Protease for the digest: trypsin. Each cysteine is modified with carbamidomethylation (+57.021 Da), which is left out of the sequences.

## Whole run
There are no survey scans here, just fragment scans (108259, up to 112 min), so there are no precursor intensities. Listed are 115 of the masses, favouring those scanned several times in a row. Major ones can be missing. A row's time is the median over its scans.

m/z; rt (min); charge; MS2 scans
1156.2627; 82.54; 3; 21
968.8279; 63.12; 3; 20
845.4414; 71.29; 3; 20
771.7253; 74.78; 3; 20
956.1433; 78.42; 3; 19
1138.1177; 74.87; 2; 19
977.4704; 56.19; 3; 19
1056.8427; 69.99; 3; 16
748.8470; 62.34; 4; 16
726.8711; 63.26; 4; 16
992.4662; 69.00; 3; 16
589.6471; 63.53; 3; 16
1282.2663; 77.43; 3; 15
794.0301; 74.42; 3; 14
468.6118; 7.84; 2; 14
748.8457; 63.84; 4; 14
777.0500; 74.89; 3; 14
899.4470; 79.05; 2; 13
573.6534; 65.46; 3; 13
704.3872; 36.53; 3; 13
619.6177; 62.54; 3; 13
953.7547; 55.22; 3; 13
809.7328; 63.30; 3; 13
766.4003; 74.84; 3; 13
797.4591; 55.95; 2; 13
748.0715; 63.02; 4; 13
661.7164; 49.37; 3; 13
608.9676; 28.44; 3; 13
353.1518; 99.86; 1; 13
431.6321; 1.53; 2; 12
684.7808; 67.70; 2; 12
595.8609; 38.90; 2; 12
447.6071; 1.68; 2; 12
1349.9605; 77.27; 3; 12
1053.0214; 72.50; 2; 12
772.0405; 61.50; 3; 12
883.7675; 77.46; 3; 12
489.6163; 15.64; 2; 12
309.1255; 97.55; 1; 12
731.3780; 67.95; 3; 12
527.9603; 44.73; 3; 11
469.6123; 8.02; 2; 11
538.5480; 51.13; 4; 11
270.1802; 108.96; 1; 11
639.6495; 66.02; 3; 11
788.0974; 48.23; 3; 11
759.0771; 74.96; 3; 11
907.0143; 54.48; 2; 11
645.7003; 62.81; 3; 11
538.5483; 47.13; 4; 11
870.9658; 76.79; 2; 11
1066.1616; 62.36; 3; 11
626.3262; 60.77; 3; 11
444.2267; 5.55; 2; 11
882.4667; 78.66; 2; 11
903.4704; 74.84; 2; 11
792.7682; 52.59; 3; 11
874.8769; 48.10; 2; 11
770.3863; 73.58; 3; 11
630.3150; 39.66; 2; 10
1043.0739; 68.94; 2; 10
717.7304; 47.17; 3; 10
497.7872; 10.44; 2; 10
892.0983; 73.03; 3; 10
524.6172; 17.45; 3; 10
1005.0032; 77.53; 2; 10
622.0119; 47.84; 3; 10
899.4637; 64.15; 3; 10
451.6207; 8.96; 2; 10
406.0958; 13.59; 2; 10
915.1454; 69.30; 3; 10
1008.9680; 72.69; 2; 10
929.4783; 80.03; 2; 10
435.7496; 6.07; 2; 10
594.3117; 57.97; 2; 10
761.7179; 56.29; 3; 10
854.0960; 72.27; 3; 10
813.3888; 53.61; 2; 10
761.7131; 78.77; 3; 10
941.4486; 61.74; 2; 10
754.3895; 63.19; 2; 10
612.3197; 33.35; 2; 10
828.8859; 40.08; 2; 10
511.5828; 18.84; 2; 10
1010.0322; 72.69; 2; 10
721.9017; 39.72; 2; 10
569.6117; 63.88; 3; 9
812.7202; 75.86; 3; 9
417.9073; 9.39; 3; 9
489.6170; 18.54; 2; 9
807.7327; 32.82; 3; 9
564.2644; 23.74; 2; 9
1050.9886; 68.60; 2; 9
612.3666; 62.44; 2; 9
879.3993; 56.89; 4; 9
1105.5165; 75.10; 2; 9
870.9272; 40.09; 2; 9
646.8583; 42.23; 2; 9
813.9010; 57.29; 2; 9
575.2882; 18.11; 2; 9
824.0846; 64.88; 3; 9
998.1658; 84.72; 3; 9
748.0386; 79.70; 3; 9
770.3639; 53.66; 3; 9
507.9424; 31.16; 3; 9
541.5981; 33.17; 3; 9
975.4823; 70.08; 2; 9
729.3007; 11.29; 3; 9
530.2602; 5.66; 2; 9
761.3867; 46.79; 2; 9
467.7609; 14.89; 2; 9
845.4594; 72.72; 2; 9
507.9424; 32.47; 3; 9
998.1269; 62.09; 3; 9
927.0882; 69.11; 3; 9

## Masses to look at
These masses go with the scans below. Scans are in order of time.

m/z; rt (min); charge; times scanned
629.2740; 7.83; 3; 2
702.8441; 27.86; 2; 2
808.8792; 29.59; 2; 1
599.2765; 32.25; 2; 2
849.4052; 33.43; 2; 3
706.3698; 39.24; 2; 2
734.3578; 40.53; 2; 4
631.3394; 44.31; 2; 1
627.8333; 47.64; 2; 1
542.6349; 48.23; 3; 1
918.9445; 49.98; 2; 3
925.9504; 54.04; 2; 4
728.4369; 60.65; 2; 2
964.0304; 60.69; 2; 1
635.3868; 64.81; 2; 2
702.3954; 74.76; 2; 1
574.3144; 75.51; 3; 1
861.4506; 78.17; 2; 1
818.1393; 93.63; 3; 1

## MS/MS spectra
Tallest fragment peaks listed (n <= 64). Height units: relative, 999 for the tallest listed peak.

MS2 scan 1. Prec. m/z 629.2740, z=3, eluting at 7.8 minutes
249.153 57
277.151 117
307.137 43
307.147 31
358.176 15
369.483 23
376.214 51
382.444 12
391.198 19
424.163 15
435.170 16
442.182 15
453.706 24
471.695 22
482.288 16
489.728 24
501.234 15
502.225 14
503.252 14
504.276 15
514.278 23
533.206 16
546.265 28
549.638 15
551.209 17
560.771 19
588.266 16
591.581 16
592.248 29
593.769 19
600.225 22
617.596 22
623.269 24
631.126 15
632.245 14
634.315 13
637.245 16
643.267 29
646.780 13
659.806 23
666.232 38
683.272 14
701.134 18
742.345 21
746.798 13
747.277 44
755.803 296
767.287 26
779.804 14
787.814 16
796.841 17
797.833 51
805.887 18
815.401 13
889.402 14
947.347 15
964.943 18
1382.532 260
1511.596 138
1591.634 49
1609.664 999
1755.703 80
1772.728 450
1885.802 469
Top candidate: IYVQERNDTTDEDCK - 0.99
Assignments: {"1609.664": "y13", "1885.802": "precursor", "1772.728": "y14", "755.803": "y12^2", "1382.532": "y11", "277.151": "b2", "1755.703": "y14-17", "249.153": "a2", "376.214": "b3", "1591.634": "y13-18", "747.277": "y12-17^2", "666.232": "y5", "307.147": "y2", "767.287": "y6", "623.269": "precursor-18^3", "659.806": "b11-17^2", "551.209": "y4", "796.841": "y13-17^2", "591.581": "y14^3", "533.206": "y4-18", "504.276": "b4", "501.234": "b8-17^2", "683.272": "y11-17^2", "746.798": "y12-18^2"}

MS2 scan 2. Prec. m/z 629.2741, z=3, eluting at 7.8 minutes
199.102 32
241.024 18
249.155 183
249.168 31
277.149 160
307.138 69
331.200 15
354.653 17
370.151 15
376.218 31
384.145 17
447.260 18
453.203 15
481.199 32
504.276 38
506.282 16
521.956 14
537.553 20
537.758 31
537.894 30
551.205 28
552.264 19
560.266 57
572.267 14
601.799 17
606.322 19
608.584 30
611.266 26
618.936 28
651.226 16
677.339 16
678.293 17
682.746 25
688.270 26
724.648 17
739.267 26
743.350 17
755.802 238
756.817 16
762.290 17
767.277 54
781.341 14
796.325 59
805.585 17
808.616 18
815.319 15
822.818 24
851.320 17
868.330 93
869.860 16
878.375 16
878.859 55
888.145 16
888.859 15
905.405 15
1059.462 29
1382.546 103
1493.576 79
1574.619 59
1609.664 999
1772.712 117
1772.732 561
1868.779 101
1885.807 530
The same precursor as scan 1 and at about the same time. The peaks in common include scan 1's b4, y2, y4, y6, y11, y12^2, y13 and y14.
Top candidate: IYVQERNDTTDEDCK - 0.99
Assignments: {"1609.664": "y13", "1772.732": "y14", "1885.807": "precursor", "755.802": "y12^2", "249.155": "a2", "277.149": "b2", "1382.546": "y11", "868.330": "y7", "1493.576": "y12-17", "307.138": "y2", "796.325": "y13-18^2", "560.266": "b9^2", "767.277": "y6", "504.276": "b4", "376.218": "b3", "551.205": "y4", "851.320": "y7-17", "601.799": "b10-18^2", "384.145": "y6^2", "781.341": "b13-18^2"}

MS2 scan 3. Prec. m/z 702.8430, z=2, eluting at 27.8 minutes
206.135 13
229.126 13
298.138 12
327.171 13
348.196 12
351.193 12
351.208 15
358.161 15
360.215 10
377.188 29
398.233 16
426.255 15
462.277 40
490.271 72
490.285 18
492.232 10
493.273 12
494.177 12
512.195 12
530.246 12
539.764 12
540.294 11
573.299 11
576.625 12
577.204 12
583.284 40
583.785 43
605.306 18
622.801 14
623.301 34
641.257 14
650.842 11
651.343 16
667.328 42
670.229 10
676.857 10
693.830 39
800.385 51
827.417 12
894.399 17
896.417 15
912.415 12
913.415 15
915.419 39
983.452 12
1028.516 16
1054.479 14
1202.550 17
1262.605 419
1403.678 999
Top candidate: AAPHLDGSYAAFGK - 0.99
Assignments: {"1262.605": "y12", "490.271": "b5", "800.385": "y8", "583.785": "y11^2 iso1", "667.328": "y13^2", "462.277": "a5", "583.284": "y11^2", "693.830": "precursor-18^2", "915.419": "y9", "623.301": "y12-17^2", "377.188": "b4", "605.306": "b6", "894.399": "b9-18", "1028.516": "y10", "351.208": "y3", "622.801": "y12-18^2", "1054.479": "b11", "912.415": "b9", "493.273": "y5", "983.452": "b10", "492.232": "b10^2"}

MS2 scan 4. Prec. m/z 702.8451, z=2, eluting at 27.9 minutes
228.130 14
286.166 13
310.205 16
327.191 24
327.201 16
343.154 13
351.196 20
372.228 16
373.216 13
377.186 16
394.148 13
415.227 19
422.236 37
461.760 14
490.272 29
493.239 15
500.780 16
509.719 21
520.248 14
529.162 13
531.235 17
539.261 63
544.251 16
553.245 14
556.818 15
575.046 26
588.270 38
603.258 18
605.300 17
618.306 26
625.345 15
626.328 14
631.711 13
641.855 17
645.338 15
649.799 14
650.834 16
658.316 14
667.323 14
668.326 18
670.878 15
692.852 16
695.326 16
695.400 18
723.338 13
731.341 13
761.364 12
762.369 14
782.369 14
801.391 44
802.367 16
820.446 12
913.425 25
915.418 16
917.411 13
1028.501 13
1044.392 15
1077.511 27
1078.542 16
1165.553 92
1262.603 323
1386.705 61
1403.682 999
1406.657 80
The same precursor as scan 3 and at about the same time. The peaks in common include scan 3's b4, b5, b6, y9, y10, y12 and y13^2.
Top candidate: AAPHLDGSYAAFGK - 0.99
Assignments: {"1262.603": "y12", "1165.553": "y11", "422.236": "y4", "490.272": "b5", "351.196": "y3", "605.300": "b6", "377.186": "b4", "915.418": "y9", "667.323": "y13^2", "658.316": "y13-18^2", "520.248": "int PHLDG", "782.369": "y8-18", "1028.501": "y10", "731.341": "b8-18"}

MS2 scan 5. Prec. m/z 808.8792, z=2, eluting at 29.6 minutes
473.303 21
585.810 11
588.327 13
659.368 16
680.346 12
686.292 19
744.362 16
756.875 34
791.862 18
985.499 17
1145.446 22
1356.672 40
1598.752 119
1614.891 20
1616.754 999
Top candidate: EMGEGKYYADLNVK - 0.90
Assignments: {"1616.754": "precursor", "1356.672": "y12", "473.303": "y4", "686.292": "b12^2", "985.499": "y8", "744.362": "y13^2", "659.368": "y6", "588.327": "y5", "585.810": "y10^2"}

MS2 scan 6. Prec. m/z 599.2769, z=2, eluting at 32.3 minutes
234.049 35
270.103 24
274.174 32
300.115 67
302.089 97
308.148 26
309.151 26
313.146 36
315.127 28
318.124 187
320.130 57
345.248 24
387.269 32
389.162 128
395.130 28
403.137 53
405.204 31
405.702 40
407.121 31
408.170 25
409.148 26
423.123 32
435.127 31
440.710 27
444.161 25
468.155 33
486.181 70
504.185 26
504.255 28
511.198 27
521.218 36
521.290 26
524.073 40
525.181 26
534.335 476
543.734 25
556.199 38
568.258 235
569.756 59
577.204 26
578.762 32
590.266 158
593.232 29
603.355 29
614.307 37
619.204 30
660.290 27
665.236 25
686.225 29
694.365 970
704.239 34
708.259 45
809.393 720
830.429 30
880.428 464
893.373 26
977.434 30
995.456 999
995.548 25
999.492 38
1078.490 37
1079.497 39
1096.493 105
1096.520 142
Top candidate: TTDADCFVLR - 0.99
Assignments: {"995.456": "y8", "694.365": "y5", "809.393": "y6", "534.335": "y4", "880.428": "y7", "318.124": "b3", "590.266": "precursor-18^2", "389.162": "b4", "1096.493": "y9", "486.181": "b5-18", "300.115": "b3-18", "1079.497": "y9-18 iso1", "1078.490": "y9-18", "387.269": "y3", "405.204": "y6^2", "977.434": "y8-18", "504.185": "b5"}

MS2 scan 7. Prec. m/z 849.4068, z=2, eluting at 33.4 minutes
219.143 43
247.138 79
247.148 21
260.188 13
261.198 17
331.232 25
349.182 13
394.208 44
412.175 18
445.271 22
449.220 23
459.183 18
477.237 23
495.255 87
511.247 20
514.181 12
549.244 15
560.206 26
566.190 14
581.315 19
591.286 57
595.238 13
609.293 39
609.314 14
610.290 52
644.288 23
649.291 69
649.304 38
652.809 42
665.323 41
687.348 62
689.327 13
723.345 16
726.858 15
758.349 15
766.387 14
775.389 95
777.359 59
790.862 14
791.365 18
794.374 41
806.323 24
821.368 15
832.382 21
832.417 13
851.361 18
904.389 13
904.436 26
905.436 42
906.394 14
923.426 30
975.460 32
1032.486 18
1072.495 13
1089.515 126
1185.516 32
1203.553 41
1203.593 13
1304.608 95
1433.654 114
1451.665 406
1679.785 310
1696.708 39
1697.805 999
Top candidate: VFFTNGGAESNENAIK - 0.99
Assignments: {"1697.805": "precursor", "1451.665": "y14", "1089.515": "y11", "1433.654": "y14-18", "1304.608": "y13", "775.389": "y7", "495.255": "b4", "777.359": "b8-17", "591.286": "b5-18", "394.208": "b3", "652.809": "y13^2", "794.374": "b8", "1203.553": "y12", "609.293": "b5", "649.304": "b6-17", "975.460": "y9", "923.426": "b9", "904.436": "y8", "331.232": "y3", "644.288": "y13-17^2", "477.237": "b4-18", "445.271": "y4", "247.148": "b2", "1032.486": "y10", "791.365": "y15-17^2", "723.345": "b7", "758.349": "y7-17", "766.387": "a8", "790.862": "y15-18^2", "906.394": "b9-17", "1072.495": "y11-17"}

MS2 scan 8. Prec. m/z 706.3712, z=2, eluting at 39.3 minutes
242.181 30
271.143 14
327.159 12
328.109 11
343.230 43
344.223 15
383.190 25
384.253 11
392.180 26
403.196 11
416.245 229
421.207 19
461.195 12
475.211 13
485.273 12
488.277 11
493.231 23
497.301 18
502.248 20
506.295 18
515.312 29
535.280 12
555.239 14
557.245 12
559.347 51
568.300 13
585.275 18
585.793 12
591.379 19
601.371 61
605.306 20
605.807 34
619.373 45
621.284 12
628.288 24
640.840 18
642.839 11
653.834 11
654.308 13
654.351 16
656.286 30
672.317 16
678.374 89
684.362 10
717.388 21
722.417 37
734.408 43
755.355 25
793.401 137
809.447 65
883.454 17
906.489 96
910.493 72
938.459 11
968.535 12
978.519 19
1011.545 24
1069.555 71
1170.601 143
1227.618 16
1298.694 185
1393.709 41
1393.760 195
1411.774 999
Top candidate: unidentified

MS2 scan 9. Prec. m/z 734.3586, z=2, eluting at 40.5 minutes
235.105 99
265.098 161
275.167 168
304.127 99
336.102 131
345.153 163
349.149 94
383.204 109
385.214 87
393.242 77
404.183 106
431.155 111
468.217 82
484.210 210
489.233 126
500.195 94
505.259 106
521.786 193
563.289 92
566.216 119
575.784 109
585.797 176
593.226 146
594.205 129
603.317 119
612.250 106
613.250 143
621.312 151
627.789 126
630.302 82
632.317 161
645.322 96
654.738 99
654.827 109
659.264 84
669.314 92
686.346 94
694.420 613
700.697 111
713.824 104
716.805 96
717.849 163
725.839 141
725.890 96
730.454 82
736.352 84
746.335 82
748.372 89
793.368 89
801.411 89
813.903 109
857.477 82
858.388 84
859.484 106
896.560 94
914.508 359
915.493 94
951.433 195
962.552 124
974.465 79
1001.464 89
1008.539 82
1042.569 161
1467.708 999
Top candidate: DFYQGYPVLTHK - 0.99
Assignments: {"694.420": "y6", "914.508": "y8", "521.786": "y9^2", "1042.569": "y9", "593.226": "b5-18", "603.317": "y10^2", "235.105": "a2", "349.149": "int YQG", "385.214": "y3", "857.477": "y7"}

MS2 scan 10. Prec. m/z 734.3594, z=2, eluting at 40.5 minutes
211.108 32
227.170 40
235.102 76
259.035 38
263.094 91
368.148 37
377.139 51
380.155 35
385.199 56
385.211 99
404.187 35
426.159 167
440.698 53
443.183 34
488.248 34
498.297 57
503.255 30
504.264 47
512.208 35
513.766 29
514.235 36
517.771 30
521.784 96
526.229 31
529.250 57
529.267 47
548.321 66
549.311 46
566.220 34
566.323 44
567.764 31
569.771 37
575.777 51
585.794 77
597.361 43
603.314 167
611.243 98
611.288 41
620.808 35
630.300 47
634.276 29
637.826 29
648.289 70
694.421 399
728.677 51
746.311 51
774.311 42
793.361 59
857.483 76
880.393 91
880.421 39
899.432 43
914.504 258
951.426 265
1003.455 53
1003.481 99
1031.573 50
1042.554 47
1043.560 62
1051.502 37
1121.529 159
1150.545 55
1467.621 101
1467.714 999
Same precursor as scan 9 and at about the same time. Recurring here: scan 9's y3, y6, y7, y8, y9, y9^2 and y10^2.
Top candidate: DFYQGYPVLTHK - 0.99
Assignments: {"1467.714": "precursor", "694.421": "y6", "914.504": "y8", "426.159": "b3", "603.314": "y10^2", "385.211": "y3", "611.243": "b5", "521.784": "y9^2", "235.102": "a2", "857.483": "y7", "498.297": "y4", "746.311": "a6", "1042.554": "y9", "597.361": "y5", "774.311": "b6", "512.208": "int YQGY"}
Likely co-fragmented peptide: FAQVKEENGFVASYTHMGGK (3+), giving y5 529.250, y6 630.300, y7 793.361, y8 880.393, y9 951.426, b9 1003.481, b10 1150.545

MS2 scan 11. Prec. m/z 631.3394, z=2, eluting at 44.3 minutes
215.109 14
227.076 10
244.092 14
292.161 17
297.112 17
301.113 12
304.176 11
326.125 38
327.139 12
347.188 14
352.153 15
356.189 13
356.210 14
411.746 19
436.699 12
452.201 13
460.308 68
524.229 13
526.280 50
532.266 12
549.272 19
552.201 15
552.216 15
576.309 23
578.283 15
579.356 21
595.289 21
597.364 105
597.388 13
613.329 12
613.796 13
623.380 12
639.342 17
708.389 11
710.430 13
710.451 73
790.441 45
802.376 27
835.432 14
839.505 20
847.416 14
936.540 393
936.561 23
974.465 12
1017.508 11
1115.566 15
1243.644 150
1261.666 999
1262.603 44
Top candidate: [Gln->pyro-Glu]-QVDPELHTLVK - 0.90
Assignments: {"1261.666": "precursor", "597.364": "y5", "710.451": "y6", "460.308": "y4", "526.280": "y9^2", "802.376": "b7", "936.561": "y8", "579.356": "y5-18", "839.505": "y7", "411.746": "y7-17^2", "549.272": "b10-18^2", "552.216": "b5", "1115.566": "b10", "524.229": "a5"}

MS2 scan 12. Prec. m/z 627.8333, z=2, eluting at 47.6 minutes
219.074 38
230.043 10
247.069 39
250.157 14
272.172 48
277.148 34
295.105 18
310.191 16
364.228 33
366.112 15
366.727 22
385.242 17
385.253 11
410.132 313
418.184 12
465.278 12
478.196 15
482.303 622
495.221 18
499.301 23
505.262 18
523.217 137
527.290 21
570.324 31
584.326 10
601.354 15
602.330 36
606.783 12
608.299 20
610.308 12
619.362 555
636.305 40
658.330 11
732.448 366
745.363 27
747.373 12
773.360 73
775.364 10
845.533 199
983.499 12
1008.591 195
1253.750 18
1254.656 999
Top candidate: DMYILHPLPR - 0.99
Assignments: {"1254.656": "precursor", "482.303": "y4", "619.362": "y5", "732.448": "y6", "410.132": "b3", "845.533": "y7", "1008.591": "y8", "523.217": "b4", "773.360": "b6", "272.172": "y2", "636.305": "b5", "247.069": "b2", "219.074": "a2", "602.330": "y5-17", "570.324": "y9^2", "745.363": "a6", "366.727": "y6^2", "495.221": "a4", "310.191": "y5^2", "983.499": "b8", "465.278": "y4-17", "385.253": "y3"}

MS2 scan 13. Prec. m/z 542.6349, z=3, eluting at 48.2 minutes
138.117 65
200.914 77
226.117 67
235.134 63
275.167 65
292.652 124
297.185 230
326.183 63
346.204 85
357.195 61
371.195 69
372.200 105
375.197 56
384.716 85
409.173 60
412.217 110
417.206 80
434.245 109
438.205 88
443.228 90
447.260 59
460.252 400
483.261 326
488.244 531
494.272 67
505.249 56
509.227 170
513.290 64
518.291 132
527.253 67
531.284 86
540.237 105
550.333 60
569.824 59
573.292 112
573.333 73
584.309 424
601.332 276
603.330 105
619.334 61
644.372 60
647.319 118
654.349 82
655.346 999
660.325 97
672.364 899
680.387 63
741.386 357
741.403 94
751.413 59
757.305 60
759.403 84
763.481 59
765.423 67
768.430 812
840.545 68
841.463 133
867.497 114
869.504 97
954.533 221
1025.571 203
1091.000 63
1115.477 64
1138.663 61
Top candidate: PGAVYLASVLATHAQK - 0.99
Assignments: {"655.346": "y6", "672.364": "b7", "768.430": "y7", "488.244": "b5", "584.309": "y5", "460.252": "a5", "741.386": "b8-18", "483.261": "y4", "601.332": "b6", "954.533": "y9", "1025.571": "y10", "867.497": "y8", "434.245": "y8^2", "438.205": "int THAQ", "346.204": "y3", "384.716": "y7^2", "759.403": "b8", "654.349": "b7-18", "573.333": "a6", "226.117": "b3", "275.167": "y2", "513.290": "y10^2", "1138.663": "y11", "644.372": "a7", "569.824": "y11^2", "751.413": "y7-17"}

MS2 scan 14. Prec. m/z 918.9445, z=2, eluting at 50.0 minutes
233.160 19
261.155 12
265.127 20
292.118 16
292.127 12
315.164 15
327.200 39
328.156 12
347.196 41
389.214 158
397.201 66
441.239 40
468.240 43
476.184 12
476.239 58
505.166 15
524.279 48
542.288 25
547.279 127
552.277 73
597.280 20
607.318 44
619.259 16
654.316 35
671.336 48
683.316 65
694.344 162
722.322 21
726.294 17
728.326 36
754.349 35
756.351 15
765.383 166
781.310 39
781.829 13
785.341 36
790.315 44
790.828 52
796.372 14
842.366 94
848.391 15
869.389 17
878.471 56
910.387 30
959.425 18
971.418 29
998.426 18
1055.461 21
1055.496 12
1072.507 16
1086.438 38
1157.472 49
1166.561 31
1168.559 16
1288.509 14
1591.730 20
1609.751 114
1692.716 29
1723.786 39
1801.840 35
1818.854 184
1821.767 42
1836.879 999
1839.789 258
Top candidate: INVNTECQLAFAEATR - 0.99
Assignments: {"1836.879": "precursor", "765.383": "y7", "694.344": "y6", "547.279": "y5", "1609.751": "y14", "476.239": "y4", "878.471": "y8", "524.279": "b5-18", "671.336": "b6", "347.196": "y3", "441.239": "b4", "327.200": "b3", "1723.786": "y15", "654.316": "b6-17", "1166.561": "y10", "542.288": "b5", "1591.730": "y14-18", "959.425": "b8", "1072.507": "b9", "315.164": "int VNT", "505.166": "int NTEC", "796.372": "y14-18^2", "1055.496": "b9-17", "328.156": "int NVN"}

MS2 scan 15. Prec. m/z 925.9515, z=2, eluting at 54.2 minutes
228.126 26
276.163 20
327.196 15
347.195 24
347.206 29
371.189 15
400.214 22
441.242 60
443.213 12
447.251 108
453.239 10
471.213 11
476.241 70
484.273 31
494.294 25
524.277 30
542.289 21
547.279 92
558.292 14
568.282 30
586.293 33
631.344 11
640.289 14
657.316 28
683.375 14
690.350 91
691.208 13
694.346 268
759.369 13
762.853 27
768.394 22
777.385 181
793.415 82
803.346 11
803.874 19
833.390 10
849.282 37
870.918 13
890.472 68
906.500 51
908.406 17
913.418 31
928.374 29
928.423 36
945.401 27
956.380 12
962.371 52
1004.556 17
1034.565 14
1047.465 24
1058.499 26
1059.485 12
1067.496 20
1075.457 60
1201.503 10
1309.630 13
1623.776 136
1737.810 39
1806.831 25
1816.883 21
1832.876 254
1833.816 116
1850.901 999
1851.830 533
Against scan 14, the neutral mass is about 14.01 Da heavier. Recurring here: scan 14's b3, b4, b5, y4, y5 and y6. Moved by the same mass: scan 14's y14 to 1623.776, y15 to 1737.810.
Top candidate: INVNTE[Methyl]CQLAFAEATR - 0.85
Assignments: {"1850.901": "precursor", "694.346": "y6", "1623.776": "y14", "547.279": "y5", "476.241": "y4", "441.242": "b4", "1737.810": "y15", "524.277": "b5-18", "347.206": "y3", "762.853": "y13^2", "542.289": "b5", "276.163": "y2", "803.874": "y14-17^2", "327.196": "b3"}

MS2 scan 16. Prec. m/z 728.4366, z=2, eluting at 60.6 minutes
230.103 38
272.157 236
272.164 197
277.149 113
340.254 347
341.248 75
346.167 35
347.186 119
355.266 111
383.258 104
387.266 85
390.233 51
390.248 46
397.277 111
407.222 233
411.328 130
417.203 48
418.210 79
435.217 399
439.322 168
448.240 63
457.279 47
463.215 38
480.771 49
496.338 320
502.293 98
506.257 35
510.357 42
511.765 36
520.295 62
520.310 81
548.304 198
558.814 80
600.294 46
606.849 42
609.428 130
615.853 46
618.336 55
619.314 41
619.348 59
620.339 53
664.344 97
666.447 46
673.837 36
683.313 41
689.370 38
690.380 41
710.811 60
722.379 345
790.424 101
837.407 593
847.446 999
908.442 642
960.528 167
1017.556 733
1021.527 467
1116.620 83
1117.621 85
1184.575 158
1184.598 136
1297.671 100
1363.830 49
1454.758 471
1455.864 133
Top candidate: ILLVGIGTAAVTAEK - 0.99
Assignments: {"847.446": "y9", "1017.556": "y11", "340.254": "b3", "496.338": "b5", "439.322": "b4", "960.528": "y10", "1455.864": "precursor", "411.328": "a4", "609.428": "b6", "347.186": "y3", "790.424": "y8", "1117.621": "y12 iso1", "1116.620": "y12", "558.814": "y12^2", "448.240": "y4", "618.336": "y6", "480.771": "y10^2", "666.447": "b7", "606.849": "y13-17^2", "689.370": "y7"}
Likely co-fragmented peptide: SALYLADGYDLVR (2+), giving b3 272.157, y3 387.266, b4 435.217, y4 502.293, b5 548.304, y6 722.379, y7 837.407, y8 908.442, y9 1021.527, y11 1297.671

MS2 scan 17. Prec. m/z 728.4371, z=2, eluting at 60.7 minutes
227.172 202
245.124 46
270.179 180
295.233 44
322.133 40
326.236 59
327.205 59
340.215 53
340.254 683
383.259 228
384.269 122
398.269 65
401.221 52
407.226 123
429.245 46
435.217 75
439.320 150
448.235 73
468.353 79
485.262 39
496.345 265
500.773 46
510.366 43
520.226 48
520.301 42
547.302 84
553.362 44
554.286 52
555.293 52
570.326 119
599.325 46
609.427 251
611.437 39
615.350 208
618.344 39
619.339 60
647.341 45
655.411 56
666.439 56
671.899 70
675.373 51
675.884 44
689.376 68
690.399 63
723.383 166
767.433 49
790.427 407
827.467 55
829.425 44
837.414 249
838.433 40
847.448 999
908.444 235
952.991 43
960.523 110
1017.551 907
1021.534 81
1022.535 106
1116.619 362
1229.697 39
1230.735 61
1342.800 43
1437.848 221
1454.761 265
The same precursor as scan 16 and at about the same time. The peaks in common include that scan's y4, y6, y7, y8, y9, y10, y11 and y12.
Top candidate: ILLVGIGTAAVTAEK - 0.99
Assignments: {"847.448": "y9", "1017.551": "y11", "340.254": "b3", "790.427": "y8", "1116.619": "y12", "496.345": "b5", "609.427": "b6", "383.259": "int LLVG", "615.350": "y13^2", "227.172": "b2", "270.179": "int LVG", "439.320": "b4", "960.523": "y10", "547.302": "y5", "468.353": "a5", "448.235": "y4", "671.899": "y14^2", "689.376": "y7", "666.439": "b7", "500.773": "y11-17^2", "829.425": "y9-18", "1342.800": "y14", "618.344": "y6", "1229.697": "y13"}

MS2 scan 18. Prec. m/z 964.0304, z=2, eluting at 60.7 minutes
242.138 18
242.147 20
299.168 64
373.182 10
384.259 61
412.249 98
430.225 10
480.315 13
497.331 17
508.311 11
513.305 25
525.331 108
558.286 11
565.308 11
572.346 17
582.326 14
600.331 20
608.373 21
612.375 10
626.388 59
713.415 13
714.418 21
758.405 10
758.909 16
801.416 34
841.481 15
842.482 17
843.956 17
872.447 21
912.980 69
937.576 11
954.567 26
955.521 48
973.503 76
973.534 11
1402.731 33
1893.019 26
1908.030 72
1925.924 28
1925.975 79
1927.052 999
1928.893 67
Top candidate: LQGIITSGALTADNGNLIR - 0.99
Assignments: {"1927.052": "precursor", "525.331": "b5", "412.249": "b4", "973.503": "y9", "299.168": "b3", "384.259": "y3-17", "626.388": "b6", "955.521": "precursor-17^2", "801.416": "y7", "1402.731": "y14", "954.567": "b10", "608.373": "b6-18", "872.447": "y8", "242.147": "b2", "572.346": "y5", "758.909": "y15^2 iso1", "841.481": "b9", "713.415": "b7", "508.311": "b5-17", "758.405": "y15^2"}

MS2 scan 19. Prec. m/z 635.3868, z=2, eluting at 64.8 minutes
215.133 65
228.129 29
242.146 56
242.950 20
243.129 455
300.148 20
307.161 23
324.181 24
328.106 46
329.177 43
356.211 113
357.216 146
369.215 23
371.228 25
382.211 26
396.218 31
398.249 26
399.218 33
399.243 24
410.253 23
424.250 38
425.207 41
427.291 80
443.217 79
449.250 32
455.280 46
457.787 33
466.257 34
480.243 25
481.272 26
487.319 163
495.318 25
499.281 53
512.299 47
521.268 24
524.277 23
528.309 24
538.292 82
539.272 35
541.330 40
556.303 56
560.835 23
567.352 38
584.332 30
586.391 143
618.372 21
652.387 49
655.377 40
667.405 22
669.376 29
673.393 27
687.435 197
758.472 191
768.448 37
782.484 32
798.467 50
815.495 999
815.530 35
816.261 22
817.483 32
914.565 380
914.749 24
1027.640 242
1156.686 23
Top candidate: LELVGATVNILK - 0.99
Assignments: {"815.495": "y8", "243.129": "b2", "914.565": "y9", "1027.640": "y10", "687.435": "y6", "758.472": "y7", "487.319": "y4", "586.391": "y5", "356.211": "b3", "427.291": "a4", "798.467": "y8-17", "512.299": "b5", "455.280": "b4", "329.177": "int VGAT", "399.218": "int ELVG", "457.787": "y9^2", "371.228": "y7-17^2", "399.243": "y8-18^2", "1156.686": "y11"}

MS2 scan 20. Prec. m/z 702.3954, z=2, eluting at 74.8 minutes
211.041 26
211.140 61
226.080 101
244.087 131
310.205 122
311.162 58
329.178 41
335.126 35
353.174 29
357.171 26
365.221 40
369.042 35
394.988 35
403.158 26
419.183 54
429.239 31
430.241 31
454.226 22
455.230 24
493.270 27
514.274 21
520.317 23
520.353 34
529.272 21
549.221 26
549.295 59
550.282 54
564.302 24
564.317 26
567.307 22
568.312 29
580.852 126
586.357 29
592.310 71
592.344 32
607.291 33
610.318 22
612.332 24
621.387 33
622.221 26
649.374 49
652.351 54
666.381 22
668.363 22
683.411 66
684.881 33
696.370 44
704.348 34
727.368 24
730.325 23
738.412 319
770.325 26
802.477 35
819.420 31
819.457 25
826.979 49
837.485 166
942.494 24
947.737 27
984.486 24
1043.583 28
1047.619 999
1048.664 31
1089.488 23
Top candidate: ENIPIVPLYFAK - 0.99
Assignments: {"1047.619": "y9", "738.412": "y6", "837.485": "y7", "244.087": "b2", "580.852": "y10^2", "226.080": "b2-18", "592.310": "int PLYFA", "683.411": "int PIVPLY", "549.295": "b5-18", "550.282": "b5-17", "329.178": "a3", "365.221": "y3", "357.171": "b3", "454.226": "b4", "567.307": "b5", "666.381": "b6"}

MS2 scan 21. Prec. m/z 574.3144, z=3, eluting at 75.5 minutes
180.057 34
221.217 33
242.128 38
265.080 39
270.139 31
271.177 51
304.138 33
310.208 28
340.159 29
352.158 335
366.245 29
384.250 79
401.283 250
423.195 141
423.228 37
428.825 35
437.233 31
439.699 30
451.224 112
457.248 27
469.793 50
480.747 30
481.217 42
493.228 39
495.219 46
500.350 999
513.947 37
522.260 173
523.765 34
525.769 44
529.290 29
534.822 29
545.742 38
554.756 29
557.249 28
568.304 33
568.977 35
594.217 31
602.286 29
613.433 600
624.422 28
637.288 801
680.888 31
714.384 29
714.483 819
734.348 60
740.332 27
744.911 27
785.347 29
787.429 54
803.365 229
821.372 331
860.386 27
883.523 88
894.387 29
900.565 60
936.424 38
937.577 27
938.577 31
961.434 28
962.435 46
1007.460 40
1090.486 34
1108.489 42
Top candidate: DVHVADPSWTIVLLR - 0.99
Assignments: {"500.350": "y4", "714.483": "y6", "637.288": "b6", "613.433": "y5", "352.158": "b3", "821.372": "b8", "401.283": "y3", "803.365": "b8-18", "522.260": "b5", "423.195": "int HVAD", "451.224": "b4", "883.523": "y7-17", "384.250": "y3-17", "734.348": "b7", "900.565": "y7", "271.177": "y2-17", "495.219": "b9-18^2", "1108.489": "b10", "1007.460": "b9", "545.742": "b10-18^2", "423.228": "a4", "1090.486": "b10-18", "568.304": "precursor-18^3", "554.756": "b10^2", "602.286": "b11-18^2", "744.911": "y13-18^2"}

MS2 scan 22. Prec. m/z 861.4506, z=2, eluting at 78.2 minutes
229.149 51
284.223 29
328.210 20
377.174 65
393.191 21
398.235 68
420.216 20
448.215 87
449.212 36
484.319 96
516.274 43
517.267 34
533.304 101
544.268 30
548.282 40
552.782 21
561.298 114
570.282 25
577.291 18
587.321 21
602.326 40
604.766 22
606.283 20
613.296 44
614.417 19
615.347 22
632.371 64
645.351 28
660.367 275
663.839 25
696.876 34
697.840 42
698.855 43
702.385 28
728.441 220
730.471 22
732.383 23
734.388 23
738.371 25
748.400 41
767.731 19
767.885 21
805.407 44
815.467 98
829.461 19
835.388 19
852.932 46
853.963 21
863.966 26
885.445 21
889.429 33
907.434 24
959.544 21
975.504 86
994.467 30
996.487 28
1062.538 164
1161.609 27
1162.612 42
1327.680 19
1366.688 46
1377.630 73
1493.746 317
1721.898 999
Top candidate: IGLNYVSCSPFRVPI - 0.99
Assignments: {"1721.898": "precursor", "1493.746": "b13", "660.367": "b6", "728.441": "y6", "1062.538": "y9", "561.298": "b5", "533.304": "a5", "815.467": "y7", "484.319": "y4", "448.215": "int GLNY", "975.504": "y8", "1377.630": "b12-17", "398.235": "b4", "632.371": "a6", "229.149": "y2", "852.932": "precursor-17^2", "697.840": "b12^2", "889.429": "b8-18", "544.268": "b5-17", "994.467": "b9", "1161.609": "y10", "738.371": "b13-18^2", "907.434": "b8", "767.885": "y13-17^2"}

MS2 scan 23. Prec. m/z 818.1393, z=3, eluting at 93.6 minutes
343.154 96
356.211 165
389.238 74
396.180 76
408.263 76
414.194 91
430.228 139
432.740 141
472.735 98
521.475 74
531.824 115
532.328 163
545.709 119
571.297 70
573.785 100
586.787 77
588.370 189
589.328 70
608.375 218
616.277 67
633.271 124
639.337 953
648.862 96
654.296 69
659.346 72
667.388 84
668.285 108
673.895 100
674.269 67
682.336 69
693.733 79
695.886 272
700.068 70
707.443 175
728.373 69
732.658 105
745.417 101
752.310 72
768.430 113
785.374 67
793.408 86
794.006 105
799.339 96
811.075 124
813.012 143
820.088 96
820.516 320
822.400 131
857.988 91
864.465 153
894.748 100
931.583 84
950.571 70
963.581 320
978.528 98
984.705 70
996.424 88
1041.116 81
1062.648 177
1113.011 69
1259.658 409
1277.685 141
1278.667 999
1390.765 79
Top candidate: IAE[Methyl]PIGLIAAVIPTTNPTSTAIFK - 0.35
Assignments: {"639.337": "y12^2", "1259.658": "y12-18", "963.581": "b10", "695.886": "y13^2", "1062.648": "b11", "432.740": "y8^2", "1277.685": "y12", "745.417": "y14^2", "978.528": "y9", "1390.765": "y13"}

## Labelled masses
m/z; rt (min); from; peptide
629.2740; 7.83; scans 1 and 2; IYVQERNDTTDEDCK
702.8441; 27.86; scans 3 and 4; AAPHLDGSYAAFGK
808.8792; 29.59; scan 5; EMGEGKYYADLNVK
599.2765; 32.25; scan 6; TTDADCFVLR
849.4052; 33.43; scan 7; VFFTNGGAESNENAIK
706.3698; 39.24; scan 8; unknown
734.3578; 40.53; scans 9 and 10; DFYQGYPVLTHK
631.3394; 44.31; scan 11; [Gln->pyro-Glu]-QVDPELHTLVK
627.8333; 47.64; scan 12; DMYILHPLPR
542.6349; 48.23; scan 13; PGAVYLASVLATHAQK
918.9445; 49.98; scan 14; INVNTECQLAFAEATR
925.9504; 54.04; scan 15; INVNTE[Methyl]CQLAFAEATR
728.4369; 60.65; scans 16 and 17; ILLVGIGTAAVTAEK
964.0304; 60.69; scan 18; LQGIITSGALTADNGNLIR
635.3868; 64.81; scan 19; LELVGATVNILK
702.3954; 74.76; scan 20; ENIPIVPLYFAK
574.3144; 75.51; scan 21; DVHVADPSWTIVLLR
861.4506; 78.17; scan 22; IGLNYVSCSPFRVPI
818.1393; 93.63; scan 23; IAE[Methyl]PIGLIAAVIPTTNPTSTAIFK (only a guess)